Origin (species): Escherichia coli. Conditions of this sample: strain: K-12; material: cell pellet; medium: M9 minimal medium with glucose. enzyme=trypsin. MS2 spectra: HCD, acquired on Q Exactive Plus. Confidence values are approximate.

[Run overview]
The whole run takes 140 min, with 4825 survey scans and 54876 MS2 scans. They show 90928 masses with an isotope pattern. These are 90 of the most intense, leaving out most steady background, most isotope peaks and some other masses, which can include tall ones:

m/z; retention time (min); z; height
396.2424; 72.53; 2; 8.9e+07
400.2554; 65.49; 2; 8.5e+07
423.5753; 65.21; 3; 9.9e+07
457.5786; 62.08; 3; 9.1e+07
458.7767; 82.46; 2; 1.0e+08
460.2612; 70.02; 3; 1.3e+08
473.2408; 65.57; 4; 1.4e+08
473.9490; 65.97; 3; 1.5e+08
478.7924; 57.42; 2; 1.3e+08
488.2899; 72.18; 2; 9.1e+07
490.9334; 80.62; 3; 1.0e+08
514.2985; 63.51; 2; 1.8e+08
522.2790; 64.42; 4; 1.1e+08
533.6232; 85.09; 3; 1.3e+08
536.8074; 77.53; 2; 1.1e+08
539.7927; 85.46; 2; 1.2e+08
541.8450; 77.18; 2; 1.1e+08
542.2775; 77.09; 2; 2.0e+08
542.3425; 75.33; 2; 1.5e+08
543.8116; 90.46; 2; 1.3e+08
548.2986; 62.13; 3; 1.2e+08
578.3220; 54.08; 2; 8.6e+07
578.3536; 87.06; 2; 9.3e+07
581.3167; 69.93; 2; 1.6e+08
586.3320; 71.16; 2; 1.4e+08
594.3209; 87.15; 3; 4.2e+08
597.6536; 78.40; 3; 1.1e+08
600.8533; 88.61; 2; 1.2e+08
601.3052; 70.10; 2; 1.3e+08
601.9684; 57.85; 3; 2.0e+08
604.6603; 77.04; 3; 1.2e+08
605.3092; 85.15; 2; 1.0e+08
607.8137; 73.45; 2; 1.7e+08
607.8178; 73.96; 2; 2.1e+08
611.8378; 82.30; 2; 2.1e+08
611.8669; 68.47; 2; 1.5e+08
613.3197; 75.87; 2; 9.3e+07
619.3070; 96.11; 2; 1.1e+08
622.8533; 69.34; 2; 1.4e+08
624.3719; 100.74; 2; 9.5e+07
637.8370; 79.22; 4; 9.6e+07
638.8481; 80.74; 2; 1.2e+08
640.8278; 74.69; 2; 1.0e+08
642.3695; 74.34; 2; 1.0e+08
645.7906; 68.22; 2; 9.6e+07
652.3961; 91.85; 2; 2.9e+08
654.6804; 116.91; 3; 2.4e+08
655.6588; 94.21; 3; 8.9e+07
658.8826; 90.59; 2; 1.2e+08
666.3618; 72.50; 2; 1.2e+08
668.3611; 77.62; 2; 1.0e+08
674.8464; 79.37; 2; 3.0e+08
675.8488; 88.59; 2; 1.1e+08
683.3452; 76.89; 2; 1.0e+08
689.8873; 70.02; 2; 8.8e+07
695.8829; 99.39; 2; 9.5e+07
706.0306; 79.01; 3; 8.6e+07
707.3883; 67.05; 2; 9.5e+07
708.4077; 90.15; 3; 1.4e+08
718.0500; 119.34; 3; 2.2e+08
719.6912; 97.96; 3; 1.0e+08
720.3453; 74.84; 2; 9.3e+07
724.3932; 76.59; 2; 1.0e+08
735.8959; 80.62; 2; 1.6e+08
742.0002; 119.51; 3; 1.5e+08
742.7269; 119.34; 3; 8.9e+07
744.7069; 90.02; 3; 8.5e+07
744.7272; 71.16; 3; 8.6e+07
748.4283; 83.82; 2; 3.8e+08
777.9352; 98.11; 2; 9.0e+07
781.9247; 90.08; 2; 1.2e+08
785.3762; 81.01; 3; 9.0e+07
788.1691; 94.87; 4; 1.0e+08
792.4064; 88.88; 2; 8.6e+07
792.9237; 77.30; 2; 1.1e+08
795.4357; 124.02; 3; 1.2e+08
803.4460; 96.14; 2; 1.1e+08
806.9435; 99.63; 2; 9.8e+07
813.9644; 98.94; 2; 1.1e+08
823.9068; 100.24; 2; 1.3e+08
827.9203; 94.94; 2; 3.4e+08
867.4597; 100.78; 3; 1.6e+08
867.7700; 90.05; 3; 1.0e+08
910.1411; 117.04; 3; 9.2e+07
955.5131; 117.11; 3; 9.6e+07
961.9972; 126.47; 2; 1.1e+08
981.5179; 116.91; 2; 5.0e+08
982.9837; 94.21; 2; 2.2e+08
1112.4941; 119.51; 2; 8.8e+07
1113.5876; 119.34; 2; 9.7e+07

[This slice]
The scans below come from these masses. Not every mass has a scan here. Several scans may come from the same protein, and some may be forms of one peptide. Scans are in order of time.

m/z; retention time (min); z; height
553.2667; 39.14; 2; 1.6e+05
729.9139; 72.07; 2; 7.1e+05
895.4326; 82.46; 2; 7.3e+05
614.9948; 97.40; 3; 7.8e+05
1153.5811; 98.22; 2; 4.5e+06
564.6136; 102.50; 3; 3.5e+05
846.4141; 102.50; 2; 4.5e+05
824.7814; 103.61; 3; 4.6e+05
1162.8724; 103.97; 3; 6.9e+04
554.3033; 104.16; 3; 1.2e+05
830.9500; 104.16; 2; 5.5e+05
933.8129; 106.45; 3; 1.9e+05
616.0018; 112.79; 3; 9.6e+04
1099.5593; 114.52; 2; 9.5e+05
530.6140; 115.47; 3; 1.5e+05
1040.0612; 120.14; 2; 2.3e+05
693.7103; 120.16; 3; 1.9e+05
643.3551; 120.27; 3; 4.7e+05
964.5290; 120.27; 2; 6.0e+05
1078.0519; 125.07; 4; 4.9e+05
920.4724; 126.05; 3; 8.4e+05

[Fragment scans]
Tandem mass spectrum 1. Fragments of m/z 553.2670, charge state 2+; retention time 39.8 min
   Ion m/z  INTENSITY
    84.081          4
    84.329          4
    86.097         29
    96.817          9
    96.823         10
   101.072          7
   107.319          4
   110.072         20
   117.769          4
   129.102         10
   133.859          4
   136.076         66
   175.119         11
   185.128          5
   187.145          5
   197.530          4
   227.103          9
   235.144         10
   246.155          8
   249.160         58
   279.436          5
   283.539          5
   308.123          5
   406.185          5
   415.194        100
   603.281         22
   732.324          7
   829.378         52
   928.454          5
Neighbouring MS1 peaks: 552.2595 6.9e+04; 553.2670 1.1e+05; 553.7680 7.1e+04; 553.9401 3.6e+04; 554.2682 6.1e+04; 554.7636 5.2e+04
ID: LYPENNEAR (prob. 99%)
From: PTS system mannose-specific EIID component (manZ, P69807)
Identified fragments: 175.12 -> y1, 246.16 -> y2, 603.28 -> y5, 732.32 -> y6, 829.38 -> y7, 415.19 -> y7++, 406.19 -> y7-H2O++, 249.16 -> a2, 227.10 -> internal PE, 86.10 -> L/I immonium, 136.08 -> Y immonium

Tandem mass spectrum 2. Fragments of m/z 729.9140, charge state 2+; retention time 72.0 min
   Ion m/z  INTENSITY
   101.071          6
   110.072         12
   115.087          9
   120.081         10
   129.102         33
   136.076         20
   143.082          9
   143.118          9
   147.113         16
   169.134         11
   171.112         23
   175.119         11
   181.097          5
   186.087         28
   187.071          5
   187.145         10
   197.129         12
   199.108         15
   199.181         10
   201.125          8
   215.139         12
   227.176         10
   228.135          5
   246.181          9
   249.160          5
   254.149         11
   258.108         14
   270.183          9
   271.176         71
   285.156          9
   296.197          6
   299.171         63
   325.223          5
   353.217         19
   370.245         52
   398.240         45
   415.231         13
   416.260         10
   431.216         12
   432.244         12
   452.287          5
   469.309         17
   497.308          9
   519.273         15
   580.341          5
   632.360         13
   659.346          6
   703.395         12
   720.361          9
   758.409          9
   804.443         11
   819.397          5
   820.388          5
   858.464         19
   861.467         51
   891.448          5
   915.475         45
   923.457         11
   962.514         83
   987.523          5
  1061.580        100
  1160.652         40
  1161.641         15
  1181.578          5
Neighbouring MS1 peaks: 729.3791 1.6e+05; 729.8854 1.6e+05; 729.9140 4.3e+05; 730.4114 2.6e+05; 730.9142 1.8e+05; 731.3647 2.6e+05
ID: GAGLVVTGTALSGEVK (prob. 99%)
From: Selenocysteine-specific elongation factor (selB, P14081)
Identified fragments: 147.11 -> y1, 246.18 -> y2, 432.24 -> y4, 519.27 -> y5, 632.36 -> y6, 703.40 -> y7, 804.44 -> y8, 861.47 -> y9, 962.51 -> y10, 1061.58 -> y11, 1160.65 -> y12, 186.09 -> b3, 299.17 -> b4, 398.24 -> b5, 497.31 -> b6, 129.10 -> y1-H2O, 580.34 -> b7-H2O, 101.07 -> a2, 271.18 -> a4, 370.25 -> a5, 469.31 -> a6, 143.12 -> internal GL-CO, 171.11 -> internal GL, 187.07 -> internal GE, 201.13 -> internal VT, 270.18 -> internal GLV

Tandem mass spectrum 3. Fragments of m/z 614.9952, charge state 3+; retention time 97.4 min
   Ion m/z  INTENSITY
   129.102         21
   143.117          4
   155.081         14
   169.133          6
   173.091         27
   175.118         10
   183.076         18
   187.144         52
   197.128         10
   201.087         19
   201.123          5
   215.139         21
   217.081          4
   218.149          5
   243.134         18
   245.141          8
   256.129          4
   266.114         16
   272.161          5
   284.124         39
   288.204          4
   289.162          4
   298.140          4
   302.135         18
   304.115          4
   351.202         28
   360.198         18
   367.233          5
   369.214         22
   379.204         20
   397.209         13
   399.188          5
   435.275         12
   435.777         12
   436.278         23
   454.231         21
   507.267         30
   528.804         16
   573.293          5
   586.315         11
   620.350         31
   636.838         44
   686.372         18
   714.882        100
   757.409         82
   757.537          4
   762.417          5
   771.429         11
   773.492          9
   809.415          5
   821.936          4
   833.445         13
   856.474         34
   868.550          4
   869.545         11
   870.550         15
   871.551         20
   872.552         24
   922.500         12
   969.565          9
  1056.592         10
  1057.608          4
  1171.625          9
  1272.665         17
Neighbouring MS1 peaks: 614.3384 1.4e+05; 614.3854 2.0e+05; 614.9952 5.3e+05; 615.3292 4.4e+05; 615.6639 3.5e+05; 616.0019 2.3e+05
ID: EATIGVTDSLVHLFANR (prob. 99%)
From: 2-octaprenyl-6-methoxyphenol hydroxylase (ubiH, P25534)
Identified fragments: 175.12 -> y1, 289.16 -> y2, 360.20 -> y3, 507.27 -> y4, 620.35 -> y5, 757.41 -> y6, 379.20 -> y6++, 856.47 -> y7, 969.57 -> y8, 1056.59 -> y9, 528.80 -> y9++, 1171.63 -> y10, 586.32 -> y10++, 1272.67 -> y11, 636.84 -> y11++, 686.37 -> y12++, 714.88 -> y13++, 771.43 -> y14++, 821.94 -> y15++, 201.09 -> b2, 302.14 -> b3, 762.42 -> y14-H2O++, 183.08 -> b2-H2O, 284.12 -> b3-H2O, 397.21 -> b4-H2O, 454.23 -> b5-H2O, 173.09 -> a2, 187.14 -> internal TI-CO, 197.13 -> internal TI-H2O, 201.12 -> internal VT, 215.14 -> internal TI, 217.08 -> internal TD, 272.16 -> internal TIG, 304.12 -> internal TDS

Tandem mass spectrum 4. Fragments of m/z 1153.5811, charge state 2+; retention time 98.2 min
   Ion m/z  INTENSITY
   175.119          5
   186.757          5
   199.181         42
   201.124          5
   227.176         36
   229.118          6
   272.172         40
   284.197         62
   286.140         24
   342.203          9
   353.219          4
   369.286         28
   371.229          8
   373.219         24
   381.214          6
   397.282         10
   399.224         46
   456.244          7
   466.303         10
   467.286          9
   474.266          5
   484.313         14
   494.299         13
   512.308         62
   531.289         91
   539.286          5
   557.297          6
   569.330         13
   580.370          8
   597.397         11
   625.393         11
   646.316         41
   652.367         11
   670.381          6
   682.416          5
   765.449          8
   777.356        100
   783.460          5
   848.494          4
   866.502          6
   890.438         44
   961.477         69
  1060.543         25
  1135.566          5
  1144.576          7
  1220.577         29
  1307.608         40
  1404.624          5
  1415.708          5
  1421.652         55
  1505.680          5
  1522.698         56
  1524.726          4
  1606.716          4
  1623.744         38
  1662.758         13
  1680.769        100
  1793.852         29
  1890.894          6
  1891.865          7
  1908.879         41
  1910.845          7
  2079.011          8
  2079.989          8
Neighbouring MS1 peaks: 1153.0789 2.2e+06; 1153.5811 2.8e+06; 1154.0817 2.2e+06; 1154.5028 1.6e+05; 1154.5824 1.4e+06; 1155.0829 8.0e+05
ID: unassigned

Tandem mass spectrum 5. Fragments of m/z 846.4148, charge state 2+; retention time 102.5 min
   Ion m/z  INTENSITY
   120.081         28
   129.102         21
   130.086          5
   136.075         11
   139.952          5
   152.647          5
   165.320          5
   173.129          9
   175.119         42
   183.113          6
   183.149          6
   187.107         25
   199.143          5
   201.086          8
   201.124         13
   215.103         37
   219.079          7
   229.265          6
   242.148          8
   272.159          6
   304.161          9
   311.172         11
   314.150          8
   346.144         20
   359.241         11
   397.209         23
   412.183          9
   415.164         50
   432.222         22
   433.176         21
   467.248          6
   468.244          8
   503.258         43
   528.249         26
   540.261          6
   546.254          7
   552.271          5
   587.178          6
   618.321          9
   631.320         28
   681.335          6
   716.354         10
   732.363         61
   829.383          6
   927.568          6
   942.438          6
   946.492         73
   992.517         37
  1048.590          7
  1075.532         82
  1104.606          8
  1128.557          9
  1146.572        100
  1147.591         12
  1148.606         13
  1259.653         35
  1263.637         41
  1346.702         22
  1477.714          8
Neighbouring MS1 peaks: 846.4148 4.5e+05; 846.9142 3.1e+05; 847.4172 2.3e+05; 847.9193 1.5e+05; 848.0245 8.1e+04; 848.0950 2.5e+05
ID: DVMSLAETLTQAQER (prob. 99%)
From: 2-octaprenyl-6-methoxyphenol hydroxylase (ubiH, P25534)
Identified fragments: 175.12 -> y1, 304.16 -> y2, 432.22 -> y3, 503.26 -> y4, 631.32 -> y5, 732.36 -> y6, 946.49 -> y8, 1075.53 -> y9, 1146.57 -> y10, 1259.65 -> y11, 1346.70 -> y12, 1477.71 -> y13, 215.10 -> b2, 346.14 -> b3, 433.18 -> b4, 546.25 -> b5, 1128.56 -> y10-H2O, 415.16 -> b4-H2O, 528.25 -> b5-H2O, 829.38 -> b8-H2O, 187.11 -> a2, 173.13 -> internal SL-CO, 183.11 -> internal SL-H2O, 201.09 -> internal AE, 201.12 -> internal SL, 219.08 -> internal MS, 272.16 -> internal SLA

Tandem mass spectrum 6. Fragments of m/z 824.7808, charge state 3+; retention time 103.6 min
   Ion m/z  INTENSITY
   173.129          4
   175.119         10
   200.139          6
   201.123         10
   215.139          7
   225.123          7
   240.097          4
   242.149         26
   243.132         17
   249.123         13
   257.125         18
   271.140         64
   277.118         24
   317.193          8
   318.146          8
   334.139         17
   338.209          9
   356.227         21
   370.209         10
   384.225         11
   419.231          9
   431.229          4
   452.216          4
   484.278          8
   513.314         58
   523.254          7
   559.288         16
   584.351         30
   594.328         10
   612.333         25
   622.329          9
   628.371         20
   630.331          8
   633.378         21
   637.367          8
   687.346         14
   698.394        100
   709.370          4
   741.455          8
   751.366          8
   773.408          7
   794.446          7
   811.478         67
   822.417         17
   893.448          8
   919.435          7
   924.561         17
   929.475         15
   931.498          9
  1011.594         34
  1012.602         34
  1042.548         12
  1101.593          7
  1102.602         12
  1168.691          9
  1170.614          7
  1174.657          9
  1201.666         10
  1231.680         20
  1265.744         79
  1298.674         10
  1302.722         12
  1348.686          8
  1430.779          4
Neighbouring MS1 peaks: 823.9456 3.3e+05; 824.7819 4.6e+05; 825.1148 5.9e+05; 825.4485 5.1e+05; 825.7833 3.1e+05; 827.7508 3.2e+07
ID: ELLQQPGYIQAGYSLLNAPVAAR (prob. 99%)
From: Selenocysteine-specific elongation factor (selB, P14081)
Identified fragments: 175.12 -> y1, 317.19 -> y3, 513.31 -> y5, 584.35 -> y6, 698.39 -> y7, 811.48 -> y8, 924.56 -> y9, 1011.59 -> y10, 1174.66 -> y11, 1231.68 -> y12, 1302.72 -> y13, 1430.78 -> y14, 243.13 -> b2, 484.28 -> b4, 612.33 -> b5, 929.48 -> b8, 1042.55 -> b9, 1170.61 -> b10, 1298.67 -> b12, 794.45 -> y8-NH3, 225.12 -> b2-H2O, 338.21 -> b3-H2O, 594.33 -> b5-H2O, 215.14 -> a2, 173.13 -> internal SL-CO, 201.12 -> internal SL, 242.15 -> internal LQ, 257.13 -> internal QQ, 318.15 -> internal PGY, 370.21 -> internal LQQ, 431.23 -> internal PGYI, 559.29 -> internal PGYIQ
Looks chimeric with: GVNLPGVSIALPALAEK, 2+, precursor 824.99. Ions: 271.14 -> b3, 384.23 -> b4, 637.37 -> b7, 741.46 -> y7, 1012.60 -> y10, 1168.69 -> y12, 1265.74 -> y13

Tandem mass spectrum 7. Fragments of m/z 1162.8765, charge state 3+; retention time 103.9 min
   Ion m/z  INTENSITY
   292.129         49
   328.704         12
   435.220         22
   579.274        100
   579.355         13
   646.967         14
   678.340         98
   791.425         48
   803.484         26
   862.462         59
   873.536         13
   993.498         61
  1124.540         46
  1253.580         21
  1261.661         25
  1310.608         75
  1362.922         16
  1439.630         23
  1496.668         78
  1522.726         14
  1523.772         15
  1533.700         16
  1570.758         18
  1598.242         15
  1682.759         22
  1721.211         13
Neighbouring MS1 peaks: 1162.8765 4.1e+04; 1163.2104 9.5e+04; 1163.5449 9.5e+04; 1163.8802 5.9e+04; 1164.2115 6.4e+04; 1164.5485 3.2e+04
ID: YQEGSVQTDVLHNVSFSVGEGEMMAIVGSSGSGK (prob. 90%)
From: Lipoprotein-releasing system ATP-binding protein LolD (lolD, Q8X8E3)
Identified fragments: 435.22 -> y5, 579.27 -> y7, 678.34 -> y8, 791.43 -> y9, 862.46 -> y10, 993.50 -> y11, 1124.54 -> y12, 1253.58 -> y13, 1310.61 -> y14, 1439.63 -> y15, 1496.67 -> y16, 1682.76 -> y18, 1533.70 -> y31++, 1598.24 -> y32++, 292.13 -> b2, 1570.76 -> b14

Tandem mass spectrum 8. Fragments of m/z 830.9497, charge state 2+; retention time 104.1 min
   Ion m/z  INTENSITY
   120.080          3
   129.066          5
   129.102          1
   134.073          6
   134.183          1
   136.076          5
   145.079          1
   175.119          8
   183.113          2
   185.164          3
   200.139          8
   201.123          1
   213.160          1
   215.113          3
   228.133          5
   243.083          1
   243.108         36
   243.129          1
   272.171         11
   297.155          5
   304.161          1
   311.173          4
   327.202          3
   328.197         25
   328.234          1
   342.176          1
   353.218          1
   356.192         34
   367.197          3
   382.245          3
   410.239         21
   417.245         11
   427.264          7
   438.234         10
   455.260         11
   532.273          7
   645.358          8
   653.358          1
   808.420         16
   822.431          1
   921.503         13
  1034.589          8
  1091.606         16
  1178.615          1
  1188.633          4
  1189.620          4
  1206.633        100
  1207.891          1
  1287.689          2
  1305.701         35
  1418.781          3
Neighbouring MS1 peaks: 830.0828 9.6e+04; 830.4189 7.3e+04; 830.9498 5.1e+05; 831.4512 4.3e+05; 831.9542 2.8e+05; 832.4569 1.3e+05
ID: GANLVN[Deamidated]GLLYIDLER (prob. 99%)
From: Small heat shock protein IbpA (ibpA, P0C055)
Identified fragments: 175.12 -> y1, 304.16 -> y2, 417.25 -> y3, 532.27 -> y4, 645.36 -> y5, 808.42 -> y6, 921.50 -> y7, 1034.59 -> y8, 1091.61 -> y9, 1206.63 -> y10, 1305.70 -> y11, 653.36 -> y11++, 1418.78 -> y12, 129.07 -> b2, 243.11 -> b3, 356.19 -> b4, 455.26 -> b5, 1188.63 -> y10-H2O, 1287.69 -> y11-H2O, 438.23 -> b5-NH3, 215.11 -> a3, 328.20 -> a4, 427.26 -> a5, 822.43 -> prec-NH3++, 185.16 -> internal LV-CO, 200.14 -> internal NL-CO, 213.16 -> internal LV, 228.13 -> internal NL, 327.20 -> internal NLV, 136.08 -> Y immonium

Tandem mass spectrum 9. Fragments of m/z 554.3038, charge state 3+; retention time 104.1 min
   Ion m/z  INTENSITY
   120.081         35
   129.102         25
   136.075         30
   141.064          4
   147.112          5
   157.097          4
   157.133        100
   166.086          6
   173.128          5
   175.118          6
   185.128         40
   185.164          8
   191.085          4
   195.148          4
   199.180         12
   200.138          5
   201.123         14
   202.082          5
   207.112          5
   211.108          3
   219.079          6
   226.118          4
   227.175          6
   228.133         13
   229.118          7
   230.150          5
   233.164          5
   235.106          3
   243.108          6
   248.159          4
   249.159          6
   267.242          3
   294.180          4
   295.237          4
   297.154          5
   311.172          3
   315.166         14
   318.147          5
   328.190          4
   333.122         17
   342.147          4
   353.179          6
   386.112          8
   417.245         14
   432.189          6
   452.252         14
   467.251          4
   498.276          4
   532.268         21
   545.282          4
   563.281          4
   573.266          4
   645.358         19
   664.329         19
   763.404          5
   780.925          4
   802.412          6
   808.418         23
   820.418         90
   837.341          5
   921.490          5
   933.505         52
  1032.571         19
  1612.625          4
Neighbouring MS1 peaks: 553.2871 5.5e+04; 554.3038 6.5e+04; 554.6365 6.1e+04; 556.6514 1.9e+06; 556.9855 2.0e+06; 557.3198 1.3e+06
The same neutral mass as scan 8, in a different charge state and at about the same time. The peaks in common include that scan's b3, y1, y3, y4, y5 and y6.
ID: GANLVN[Deamidated]GLLYIDLER (prob. 85%); else none of these (prob. 15%)
From: Small heat shock protein IbpA (ibpA, P0C055)
Identified fragments: 175.12 -> y1, 417.25 -> y3, 532.27 -> y4, 645.36 -> y5, 808.42 -> y6, 243.11 -> b3, 452.25 -> y7-H2O++, 136.08 -> Y immonium

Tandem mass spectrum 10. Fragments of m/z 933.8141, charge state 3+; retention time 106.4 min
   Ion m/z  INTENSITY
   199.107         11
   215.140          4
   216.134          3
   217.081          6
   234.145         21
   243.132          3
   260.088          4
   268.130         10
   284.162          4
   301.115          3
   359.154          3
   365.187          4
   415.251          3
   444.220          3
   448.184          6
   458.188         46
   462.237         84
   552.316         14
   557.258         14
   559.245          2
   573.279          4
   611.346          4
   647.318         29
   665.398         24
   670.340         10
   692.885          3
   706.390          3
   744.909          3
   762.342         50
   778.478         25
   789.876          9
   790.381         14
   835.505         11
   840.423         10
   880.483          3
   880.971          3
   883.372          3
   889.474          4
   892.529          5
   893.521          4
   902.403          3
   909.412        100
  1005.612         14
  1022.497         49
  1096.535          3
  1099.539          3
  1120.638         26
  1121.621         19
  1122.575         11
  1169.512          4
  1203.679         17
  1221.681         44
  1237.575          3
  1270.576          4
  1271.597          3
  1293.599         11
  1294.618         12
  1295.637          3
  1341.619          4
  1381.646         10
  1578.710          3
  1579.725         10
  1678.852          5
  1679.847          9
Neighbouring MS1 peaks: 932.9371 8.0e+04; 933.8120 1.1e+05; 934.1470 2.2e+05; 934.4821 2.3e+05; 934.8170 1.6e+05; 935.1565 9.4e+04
ID: STLLHLLGGLDTPTSGDVIFN[Deamidated]GQPMSK (prob. 99%)
From: Lipoprotein-releasing system ATP-binding protein LolD (lolD, Q8X8E3)
Identified fragments: 234.15 -> y2, 365.19 -> y3, 462.24 -> y4, 647.32 -> y6, 762.34 -> y7, 909.41 -> y8, 1022.50 -> y9, 1293.60 -> y12, 789.88 -> y15++, 415.25 -> b4, 552.32 -> b5, 665.40 -> b6, 778.48 -> b7, 835.51 -> b8, 892.53 -> b9, 1005.61 -> b10, 1120.64 -> b11, 1221.68 -> b12, 611.35 -> b12++, 1678.85 -> b17, 889.47 -> b18++, 216.13 -> y2-H2O, 444.22 -> y4-H2O, 573.28 -> y5-NH3, 284.16 -> b3-H2O, 1203.68 -> b12-H2O, 744.91 -> b15-H2O++, 199.11 -> internal TP, 215.14 -> internal TL, 217.08 -> internal DT, 260.09 -> internal SGD, 301.12 -> internal N[Deamidated]GQ, 359.15 -> internal SGDV, 448.18 -> internal FN[Deamidated]GQ, 458.19 -> internal PTSGD, 557.26 -> internal PTSGDV, 790.38 -> y15++ iso1, 1679.85 -> b17 iso1

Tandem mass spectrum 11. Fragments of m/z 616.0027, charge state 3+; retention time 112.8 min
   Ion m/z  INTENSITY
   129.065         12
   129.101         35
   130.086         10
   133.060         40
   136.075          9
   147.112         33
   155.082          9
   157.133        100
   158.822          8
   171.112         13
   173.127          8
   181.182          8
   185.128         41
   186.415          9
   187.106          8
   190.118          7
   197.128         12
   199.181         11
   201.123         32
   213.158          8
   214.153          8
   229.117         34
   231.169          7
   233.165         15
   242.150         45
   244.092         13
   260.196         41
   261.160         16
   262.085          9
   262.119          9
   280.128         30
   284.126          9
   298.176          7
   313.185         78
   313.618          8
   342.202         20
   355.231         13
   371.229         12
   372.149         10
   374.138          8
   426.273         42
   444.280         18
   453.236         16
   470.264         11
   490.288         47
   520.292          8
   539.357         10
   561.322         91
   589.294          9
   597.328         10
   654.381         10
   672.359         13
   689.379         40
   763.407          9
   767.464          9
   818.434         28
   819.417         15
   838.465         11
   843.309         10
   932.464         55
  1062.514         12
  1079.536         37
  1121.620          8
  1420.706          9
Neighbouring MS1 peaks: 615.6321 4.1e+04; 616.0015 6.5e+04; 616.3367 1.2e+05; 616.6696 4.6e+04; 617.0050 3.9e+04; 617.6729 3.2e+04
ID: ALQILDLFNEQATELK (prob. 99%)
From: HTH-type transcriptional regulator XynR (xynR, P77300)
Identified fragments: 147.11 -> y1, 260.20 -> y2, 490.29 -> y4, 561.32 -> y5, 689.38 -> y6, 932.46 -> y8, 1079.54 -> y9, 185.13 -> b2, 313.19 -> b3, 426.27 -> b4, 539.36 -> b5, 654.38 -> b6, 767.46 -> b7, 129.10 -> y1-H2O, 130.09 -> y1-NH3, 371.23 -> y3-H2O, 672.36 -> y6-NH3, 1062.51 -> y9-NH3, 157.13 -> a2, 201.12 -> internal LD-CO, 214.15 -> internal LQ-CO, 229.12 -> internal LD, 233.17 -> internal LF-CO, 242.15 -> internal LQ, 244.09 -> internal NE, 261.16 -> internal LF, 262.12 -> internal FN, 342.20 -> internal ILD, 355.23 -> internal LQI, 372.15 -> internal NEQ

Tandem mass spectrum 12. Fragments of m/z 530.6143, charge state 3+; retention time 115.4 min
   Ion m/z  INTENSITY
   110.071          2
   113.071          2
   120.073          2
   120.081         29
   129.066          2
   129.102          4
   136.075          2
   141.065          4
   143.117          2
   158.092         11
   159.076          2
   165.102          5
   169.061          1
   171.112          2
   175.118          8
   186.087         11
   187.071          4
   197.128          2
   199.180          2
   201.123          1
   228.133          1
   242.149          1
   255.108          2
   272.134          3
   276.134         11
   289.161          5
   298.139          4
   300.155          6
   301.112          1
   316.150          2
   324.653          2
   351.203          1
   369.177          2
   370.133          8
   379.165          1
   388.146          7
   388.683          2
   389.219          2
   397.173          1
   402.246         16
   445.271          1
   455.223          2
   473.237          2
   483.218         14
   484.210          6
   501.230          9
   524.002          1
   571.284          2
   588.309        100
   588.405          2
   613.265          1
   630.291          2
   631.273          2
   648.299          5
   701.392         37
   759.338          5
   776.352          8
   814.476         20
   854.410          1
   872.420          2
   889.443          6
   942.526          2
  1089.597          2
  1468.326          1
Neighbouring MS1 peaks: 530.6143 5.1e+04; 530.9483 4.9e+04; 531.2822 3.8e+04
ID: NADSIFQLLGELNR (prob. 99%)
From: Lipoprotein-releasing system ATP-binding protein LolD (lolD, Q8X8E3)
Identified fragments: 175.12 -> y1, 289.16 -> y2, 402.25 -> y3, 588.31 -> y5, 701.39 -> y6, 351.20 -> y6++, 814.48 -> y7, 942.53 -> y8, 1089.60 -> y9, 186.09 -> b2, 301.11 -> b3, 388.15 -> b4, 501.23 -> b5, 648.30 -> b6, 776.35 -> b7, 889.44 -> b8, 272.13 -> y2-NH3, 571.28 -> y5-NH3, 169.06 -> b2-NH3, 370.13 -> b4-H2O, 483.22 -> b5-H2O, 630.29 -> b6-H2O, 631.27 -> b6-NH3, 759.34 -> b7-NH3, 872.42 -> b8-NH3, 158.09 -> a2, 473.24 -> a5, 143.12 -> internal LG-CO, 159.08 -> internal AD-CO, 171.11 -> internal LG, 187.07 -> internal AD, 201.12 -> internal SI, 228.13 -> internal LN, 242.15 -> internal QL, 276.13 -> internal FQ, 298.14 -> internal DSI-H2O, 300.16 -> internal LGE, 316.15 -> internal DSI, 389.22 -> internal IFQ, 120.08 -> F immonium

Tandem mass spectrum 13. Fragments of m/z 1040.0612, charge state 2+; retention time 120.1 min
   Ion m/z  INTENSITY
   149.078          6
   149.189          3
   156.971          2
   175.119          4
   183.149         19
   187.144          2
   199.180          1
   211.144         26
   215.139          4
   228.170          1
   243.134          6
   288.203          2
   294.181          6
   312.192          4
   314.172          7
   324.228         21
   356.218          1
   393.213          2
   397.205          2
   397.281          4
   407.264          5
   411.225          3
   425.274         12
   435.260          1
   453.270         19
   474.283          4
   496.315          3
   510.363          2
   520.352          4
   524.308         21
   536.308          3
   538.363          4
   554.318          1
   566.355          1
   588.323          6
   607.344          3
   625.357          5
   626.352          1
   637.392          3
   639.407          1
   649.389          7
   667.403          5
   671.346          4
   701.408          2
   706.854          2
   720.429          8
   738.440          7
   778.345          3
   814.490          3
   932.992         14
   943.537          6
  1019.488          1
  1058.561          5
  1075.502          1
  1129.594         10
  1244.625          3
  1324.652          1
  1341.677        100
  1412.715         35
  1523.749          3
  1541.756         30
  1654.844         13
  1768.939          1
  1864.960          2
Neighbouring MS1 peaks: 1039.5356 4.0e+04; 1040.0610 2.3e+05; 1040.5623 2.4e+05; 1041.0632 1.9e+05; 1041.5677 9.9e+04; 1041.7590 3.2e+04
ID: LTPLLEAPDADELLNWLR (prob. 99%)
From: Bis(5'-nucleosyl)-tetraphosphatase, symmetrical (apaH, Q8XA15)
Identified fragments: 175.12 -> y1, 288.20 -> y2, 474.28 -> y3, 588.32 -> y4, 701.41 -> y5, 814.49 -> y6, 943.54 -> y7, 1058.56 -> y8, 1129.59 -> y9, 1244.63 -> y10, 1341.68 -> y11, 671.35 -> y11++, 1412.72 -> y12, 706.85 -> y12++, 1541.76 -> y13, 1654.84 -> y14, 1864.96 -> y16, 932.99 -> y16++, 215.14 -> b2, 312.19 -> b3, 425.27 -> b4, 538.36 -> b5, 667.40 -> b6, 738.44 -> b7, 1324.65 -> y11-NH3, 1523.75 -> y13-H2O, 294.18 -> b3-H2O, 407.26 -> b4-H2O, 520.35 -> b5-H2O, 649.39 -> b6-H2O, 720.43 -> b7-H2O, 187.14 -> a2, 397.28 -> a4, 510.36 -> a5, 639.41 -> a6, 183.15 -> internal PL-CO, 211.14 -> internal PL, 243.13 -> internal LE, 314.17 -> internal LEA, 324.23 -> internal PLL, 356.22 -> internal LLE, 411.23 -> internal LEAP, 453.27 -> internal PLLE, 524.31 -> internal PLLEA

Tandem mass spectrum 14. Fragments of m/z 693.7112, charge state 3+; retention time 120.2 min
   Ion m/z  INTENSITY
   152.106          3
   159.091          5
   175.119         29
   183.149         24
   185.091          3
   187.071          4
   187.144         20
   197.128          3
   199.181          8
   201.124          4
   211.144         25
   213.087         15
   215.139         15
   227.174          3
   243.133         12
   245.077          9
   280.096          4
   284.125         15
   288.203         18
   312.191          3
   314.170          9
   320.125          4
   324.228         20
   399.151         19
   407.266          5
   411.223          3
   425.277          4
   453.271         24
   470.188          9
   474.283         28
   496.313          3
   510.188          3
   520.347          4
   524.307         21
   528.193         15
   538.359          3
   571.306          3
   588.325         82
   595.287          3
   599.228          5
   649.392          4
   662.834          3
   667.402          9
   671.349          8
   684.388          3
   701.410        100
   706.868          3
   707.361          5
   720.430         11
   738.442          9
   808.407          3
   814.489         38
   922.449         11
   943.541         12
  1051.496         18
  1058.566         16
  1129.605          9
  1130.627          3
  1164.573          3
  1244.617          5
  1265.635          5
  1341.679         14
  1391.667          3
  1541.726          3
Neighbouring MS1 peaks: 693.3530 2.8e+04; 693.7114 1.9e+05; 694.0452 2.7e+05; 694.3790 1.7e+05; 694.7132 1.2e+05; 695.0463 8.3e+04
The same neutral mass as scan 13, at another charge and at about the same time. Shared peaks include scan 13's y6, y7, y8, y9, y10, y11, y11++ and y12++.
ID: LTPLLEAPDADELLNWLR (prob. 99%)
From: Bis(5'-nucleosyl)-tetraphosphatase, symmetrical (apaH, Q8XA15)
Identified fragments: 175.12 -> y1, 288.20 -> y2, 474.28 -> y3, 588.33 -> y4, 701.41 -> y5, 814.49 -> y6, 943.54 -> y7, 1058.57 -> y8, 1129.61 -> y9, 1244.62 -> y10, 1341.68 -> y11, 671.35 -> y11++, 706.87 -> y12++, 215.14 -> b2, 312.19 -> b3, 425.28 -> b4, 538.36 -> b5, 667.40 -> b6, 738.44 -> b7, 1265.64 -> b12, 571.31 -> y4-NH3, 684.39 -> y5-NH3, 662.83 -> y11-NH3++, 197.13 -> b2-H2O, 407.27 -> b4-H2O, 520.35 -> b5-H2O, 649.39 -> b6-H2O, 720.43 -> b7-H2O, 187.14 -> a2, 183.15 -> internal PL-CO, 185.09 -> internal PD-CO, 187.07 -> internal DA, 199.18 -> internal LL-CO, 211.14 -> internal PL, 213.09 -> internal PD, 227.17 -> internal LL, 243.13 -> internal LE, 245.08 -> internal DE, 284.13 -> internal APD, 314.17 -> internal LEA, 324.23 -> internal PLL, 399.15 -> internal PDAD, 411.22 -> internal LEAP, 453.27 -> internal PLLE, 524.31 -> internal PLLEA, 528.19 -> internal PDADE, 159.09 -> W immonium

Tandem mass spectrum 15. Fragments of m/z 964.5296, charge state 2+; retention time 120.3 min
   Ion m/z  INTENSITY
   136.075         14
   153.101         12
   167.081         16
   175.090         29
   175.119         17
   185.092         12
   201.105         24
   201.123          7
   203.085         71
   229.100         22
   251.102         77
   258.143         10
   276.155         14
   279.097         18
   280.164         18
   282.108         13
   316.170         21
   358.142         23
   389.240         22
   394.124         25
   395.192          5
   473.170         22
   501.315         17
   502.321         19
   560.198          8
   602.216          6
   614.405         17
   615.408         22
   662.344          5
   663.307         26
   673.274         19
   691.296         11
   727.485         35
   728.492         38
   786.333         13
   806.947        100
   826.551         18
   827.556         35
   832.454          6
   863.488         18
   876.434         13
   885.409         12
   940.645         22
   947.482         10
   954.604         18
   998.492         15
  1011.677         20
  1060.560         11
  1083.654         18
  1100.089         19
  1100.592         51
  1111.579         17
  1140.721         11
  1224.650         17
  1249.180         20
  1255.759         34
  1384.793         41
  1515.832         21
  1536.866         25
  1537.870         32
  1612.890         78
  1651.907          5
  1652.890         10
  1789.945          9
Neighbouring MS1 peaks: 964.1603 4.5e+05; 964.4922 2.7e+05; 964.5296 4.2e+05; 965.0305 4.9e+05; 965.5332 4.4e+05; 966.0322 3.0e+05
ID: MALPMEDEALVLLLIEK (prob. 99%)
From: Selenocysteine-specific elongation factor (selB, P14081)
Identified fragments: 276.16 -> y2, 389.24 -> y3, 502.32 -> y4, 615.41 -> y5, 728.49 -> y6, 827.56 -> y7, 940.65 -> y8, 1011.68 -> y9, 1140.72 -> y10, 1255.76 -> y11, 1384.79 -> y12, 1515.83 -> y13, 1612.89 -> y14, 806.95 -> y14++, 863.49 -> y15++, 203.09 -> b2, 316.17 -> b3, 1652.89 -> b15, 258.14 -> y2-H2O, 175.09 -> a2, 201.11 -> internal PM-CO, 229.10 -> internal PM, 358.14 -> internal PME, 473.17 -> internal PMED, 602.22 -> internal PMEDE

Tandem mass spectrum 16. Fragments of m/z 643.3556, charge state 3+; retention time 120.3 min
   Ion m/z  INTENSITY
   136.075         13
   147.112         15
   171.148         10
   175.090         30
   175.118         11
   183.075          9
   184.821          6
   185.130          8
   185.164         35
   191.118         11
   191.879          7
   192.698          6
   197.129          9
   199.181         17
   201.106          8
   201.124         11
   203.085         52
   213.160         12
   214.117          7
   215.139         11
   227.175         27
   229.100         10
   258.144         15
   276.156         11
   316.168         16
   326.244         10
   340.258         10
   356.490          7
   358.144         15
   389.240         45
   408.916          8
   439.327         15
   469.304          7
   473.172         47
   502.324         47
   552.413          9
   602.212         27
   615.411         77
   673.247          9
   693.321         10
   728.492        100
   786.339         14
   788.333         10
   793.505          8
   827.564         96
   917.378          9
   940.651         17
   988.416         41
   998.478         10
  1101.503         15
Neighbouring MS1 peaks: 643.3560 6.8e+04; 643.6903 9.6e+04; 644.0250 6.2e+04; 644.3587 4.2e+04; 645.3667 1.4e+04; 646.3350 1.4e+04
The same neutral mass as scan 15, at another charge and at about the same time. The peaks in common include that scan's b3, y2, y3, y4, y5, y6, y7 and y8.
ID: MALPMEDEALVLLLIEK (prob. 99%)
From: Selenocysteine-specific elongation factor (selB, P14081)
Identified fragments: 147.11 -> y1, 276.16 -> y2, 389.24 -> y3, 502.32 -> y4, 615.41 -> y5, 728.49 -> y6, 827.56 -> y7, 940.65 -> y8, 203.09 -> b2, 316.17 -> b3, 788.33 -> b7, 917.38 -> b8, 988.42 -> b9, 1101.50 -> b10, 258.14 -> y2-H2O, 175.09 -> a2, 185.13 -> internal AL, 185.16 -> internal LV-CO, 199.18 -> internal LL-CO, 201.11 -> internal PM-CO, 213.16 -> internal LV, 227.18 -> internal LL, 229.10 -> internal PM, 326.24 -> internal LVL, 340.26 -> internal LLL, 358.14 -> internal PME, 439.33 -> internal LVLL, 469.30 -> internal LLIE, 473.17 -> internal PMED, 602.21 -> internal PMEDE, 673.25 -> internal PMEDEA

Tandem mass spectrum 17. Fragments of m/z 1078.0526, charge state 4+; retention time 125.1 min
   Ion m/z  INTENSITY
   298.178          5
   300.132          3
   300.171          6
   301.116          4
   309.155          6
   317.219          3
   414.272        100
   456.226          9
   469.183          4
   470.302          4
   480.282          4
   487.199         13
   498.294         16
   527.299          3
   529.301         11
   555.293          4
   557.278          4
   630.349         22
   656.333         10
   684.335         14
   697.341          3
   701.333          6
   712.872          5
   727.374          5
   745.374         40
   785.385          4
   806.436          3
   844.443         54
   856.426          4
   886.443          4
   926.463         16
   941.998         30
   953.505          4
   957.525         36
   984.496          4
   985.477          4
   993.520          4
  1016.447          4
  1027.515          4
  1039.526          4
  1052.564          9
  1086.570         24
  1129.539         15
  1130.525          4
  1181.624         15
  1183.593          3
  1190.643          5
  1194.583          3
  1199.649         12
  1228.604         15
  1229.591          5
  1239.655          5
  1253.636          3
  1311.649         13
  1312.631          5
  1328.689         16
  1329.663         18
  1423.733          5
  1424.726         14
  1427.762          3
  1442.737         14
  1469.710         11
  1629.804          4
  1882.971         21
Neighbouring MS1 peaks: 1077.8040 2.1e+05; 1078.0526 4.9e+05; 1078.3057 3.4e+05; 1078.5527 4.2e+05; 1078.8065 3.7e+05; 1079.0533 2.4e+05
ID: WLLDQAEC[Carbamidomethyl]IVTLWN[Deamidated]GQPISVTPPNFVELEIVDTDPGLK via the M+1 peak (prob. 65%); else WLLDQAEC[Carbamidomethyl]IVTLWNGQPISVTPPNFVELEIVDTDPGLK via the M+2 peak (prob. 20%); else none of these (prob. 15%)
From: Elongation factor P (efp, P0A6N6)
Identified fragments, taking the likeliest candidate: 317.22 -> y3, 414.27 -> y4, 529.30 -> y5, 630.35 -> y6, 745.37 -> y7, 844.44 -> y8, 957.53 -> y9, 1086.57 -> y10, 1199.65 -> y11, 1328.69 -> y12, 1427.76 -> y13, 1882.97 -> y17, 942.00 -> y17++, 1190.64 -> y22++, 300.17 -> b2, 656.33 -> b5, 727.37 -> b6, 856.43 -> b7, 1016.45 -> b8, 1129.54 -> b9, 1228.60 -> b10, 1329.66 -> b11, 1442.74 -> b12, 1181.62 -> y11-H2O, 1311.65 -> b11-H2O, 1312.63 -> b11-NH3, 1424.73 -> b12-H2O, 298.18 -> internal PIS, 301.12 -> internal N[Deamidated]GQ, 309.16 -> internal PPN, 456.23 -> internal PPNF, 498.29 -> internal PISVT, 555.29 -> internal PPNFV, 684.34 -> internal PPNFVE

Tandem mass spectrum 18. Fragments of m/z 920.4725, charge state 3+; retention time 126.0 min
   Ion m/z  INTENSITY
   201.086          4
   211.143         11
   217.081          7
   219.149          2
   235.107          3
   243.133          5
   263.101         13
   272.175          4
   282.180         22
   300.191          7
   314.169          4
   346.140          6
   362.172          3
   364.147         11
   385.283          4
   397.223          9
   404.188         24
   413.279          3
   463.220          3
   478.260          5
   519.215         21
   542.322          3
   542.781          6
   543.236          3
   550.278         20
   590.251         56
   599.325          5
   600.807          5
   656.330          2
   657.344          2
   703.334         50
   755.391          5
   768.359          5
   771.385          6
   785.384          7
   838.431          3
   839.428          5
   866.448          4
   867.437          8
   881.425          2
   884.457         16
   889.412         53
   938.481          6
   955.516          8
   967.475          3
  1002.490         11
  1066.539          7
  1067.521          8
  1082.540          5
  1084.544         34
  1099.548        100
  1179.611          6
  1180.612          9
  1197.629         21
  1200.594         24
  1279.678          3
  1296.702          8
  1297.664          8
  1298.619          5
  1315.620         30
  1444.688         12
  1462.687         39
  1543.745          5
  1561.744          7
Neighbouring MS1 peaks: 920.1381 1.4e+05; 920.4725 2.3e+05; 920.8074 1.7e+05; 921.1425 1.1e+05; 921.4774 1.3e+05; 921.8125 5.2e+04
ID: VSLLEDNLAELVFDTPLWLADNDR via the M+1 peak (prob. 99%)
From: Selenocysteine-specific elongation factor (selB, P14081)
Identified fragments: 404.19 -> y3, 519.22 -> y4, 590.25 -> y5, 703.33 -> y6, 889.41 -> y7, 1002.49 -> y8, 1099.55 -> y9, 550.28 -> y9++, 1200.59 -> y10, 600.81 -> y10++, 1315.62 -> y11, 1462.69 -> y12, 1561.74 -> y13, 300.19 -> b3, 413.28 -> b4, 542.32 -> b5, 657.34 -> b6, 771.39 -> b7, 884.46 -> b8, 955.52 -> b9, 1084.54 -> b10, 1197.63 -> b11, 1296.70 -> b12, 1444.69 -> y12-H2O, 1543.75 -> y13-H2O, 282.18 -> b3-H2O, 866.45 -> b8-H2O, 867.44 -> b8-NH3, 938.48 -> b9-NH3, 1066.54 -> b10-H2O, 1067.52 -> b10-NH3, 1179.61 -> b11-H2O, 1180.61 -> b11-NH3, 1279.68 -> b12-NH3, 201.09 -> internal AE, 211.14 -> internal PL, 217.08 -> internal DT, 235.11 -> internal FD-CO, 243.13 -> internal LE, 263.10 -> internal FD, 314.17 -> internal LAE, 346.14 -> internal FDT-H2O, 362.17 -> internal VFD, 364.15 -> internal FDT, 397.22 -> internal PLW, 463.22 -> internal VFDT

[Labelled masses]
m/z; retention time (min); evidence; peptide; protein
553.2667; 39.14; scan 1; LYPENNEAR; manZ
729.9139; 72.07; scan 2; GAGLVVTGTALSGEVK; selB
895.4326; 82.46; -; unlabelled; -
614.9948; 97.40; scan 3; EATIGVTDSLVHLFANR; ubiH
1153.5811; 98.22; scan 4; unlabelled; -
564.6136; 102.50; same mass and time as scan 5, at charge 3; DVMSLAETLTQAQER; ubiH
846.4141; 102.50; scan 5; DVMSLAETLTQAQER; ubiH
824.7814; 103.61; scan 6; ELLQQPGYIQAGYSLLNAPVAAR; selB
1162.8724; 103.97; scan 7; YQEGSVQTDVLHNVSFSVGEGEMMAIVGSSGSGK; lolD
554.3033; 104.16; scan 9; GANLVN[Deamidated]GLLYIDLER; ibpA
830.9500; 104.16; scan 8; GANLVN[Deamidated]GLLYIDLER; ibpA
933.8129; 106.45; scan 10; STLLHLLGGLDTPTSGDVIFN[Deamidated]GQPMSK; lolD
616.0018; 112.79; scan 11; ALQILDLFNEQATELK; xynR
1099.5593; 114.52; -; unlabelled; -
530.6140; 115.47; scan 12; NADSIFQLLGELNR; lolD
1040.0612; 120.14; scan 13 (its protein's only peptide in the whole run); LTPLLEAPDADELLNWLR; apaH (rests on one peptide)
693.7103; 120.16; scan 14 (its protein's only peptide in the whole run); LTPLLEAPDADELLNWLR; apaH (rests on one peptide)
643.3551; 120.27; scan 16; MALPMEDEALVLLLIEK; selB
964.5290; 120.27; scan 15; MALPMEDEALVLLLIEK; selB
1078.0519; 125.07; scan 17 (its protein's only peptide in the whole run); WLLDQAEC[Carbamidomethyl]IVTLWN[Deamidated]GQPISVTPPNFVELEIVDTDPGLK via the M+1 peak (uncertain); efp (rests on one peptide)
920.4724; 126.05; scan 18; VSLLEDNLAELVFDTPLWLADNDR via the M+1 peak; selB

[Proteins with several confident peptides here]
- Scans 2, 6, 15, 16 and 18: 4 peptides of Selenocysteine-specific elongation factor (selB, P14081). These scans cover residues 187-202, 297-320, 396-418 and 448-464 of its 614 residues.
- Scans 3 and 5: 2 peptides of 2-octaprenyl-6-methoxyphenol hydroxylase (ubiH, P25534). These scans cover residues 305-319 and 341-357 of its 392 residues.
- Scans 7, 10 and 12: 3 peptides of Lipoprotein-releasing system ATP-binding protein LolD (lolD, Q8X8E3). These scans cover residues 15-75 and 180-193 of its 233 residues.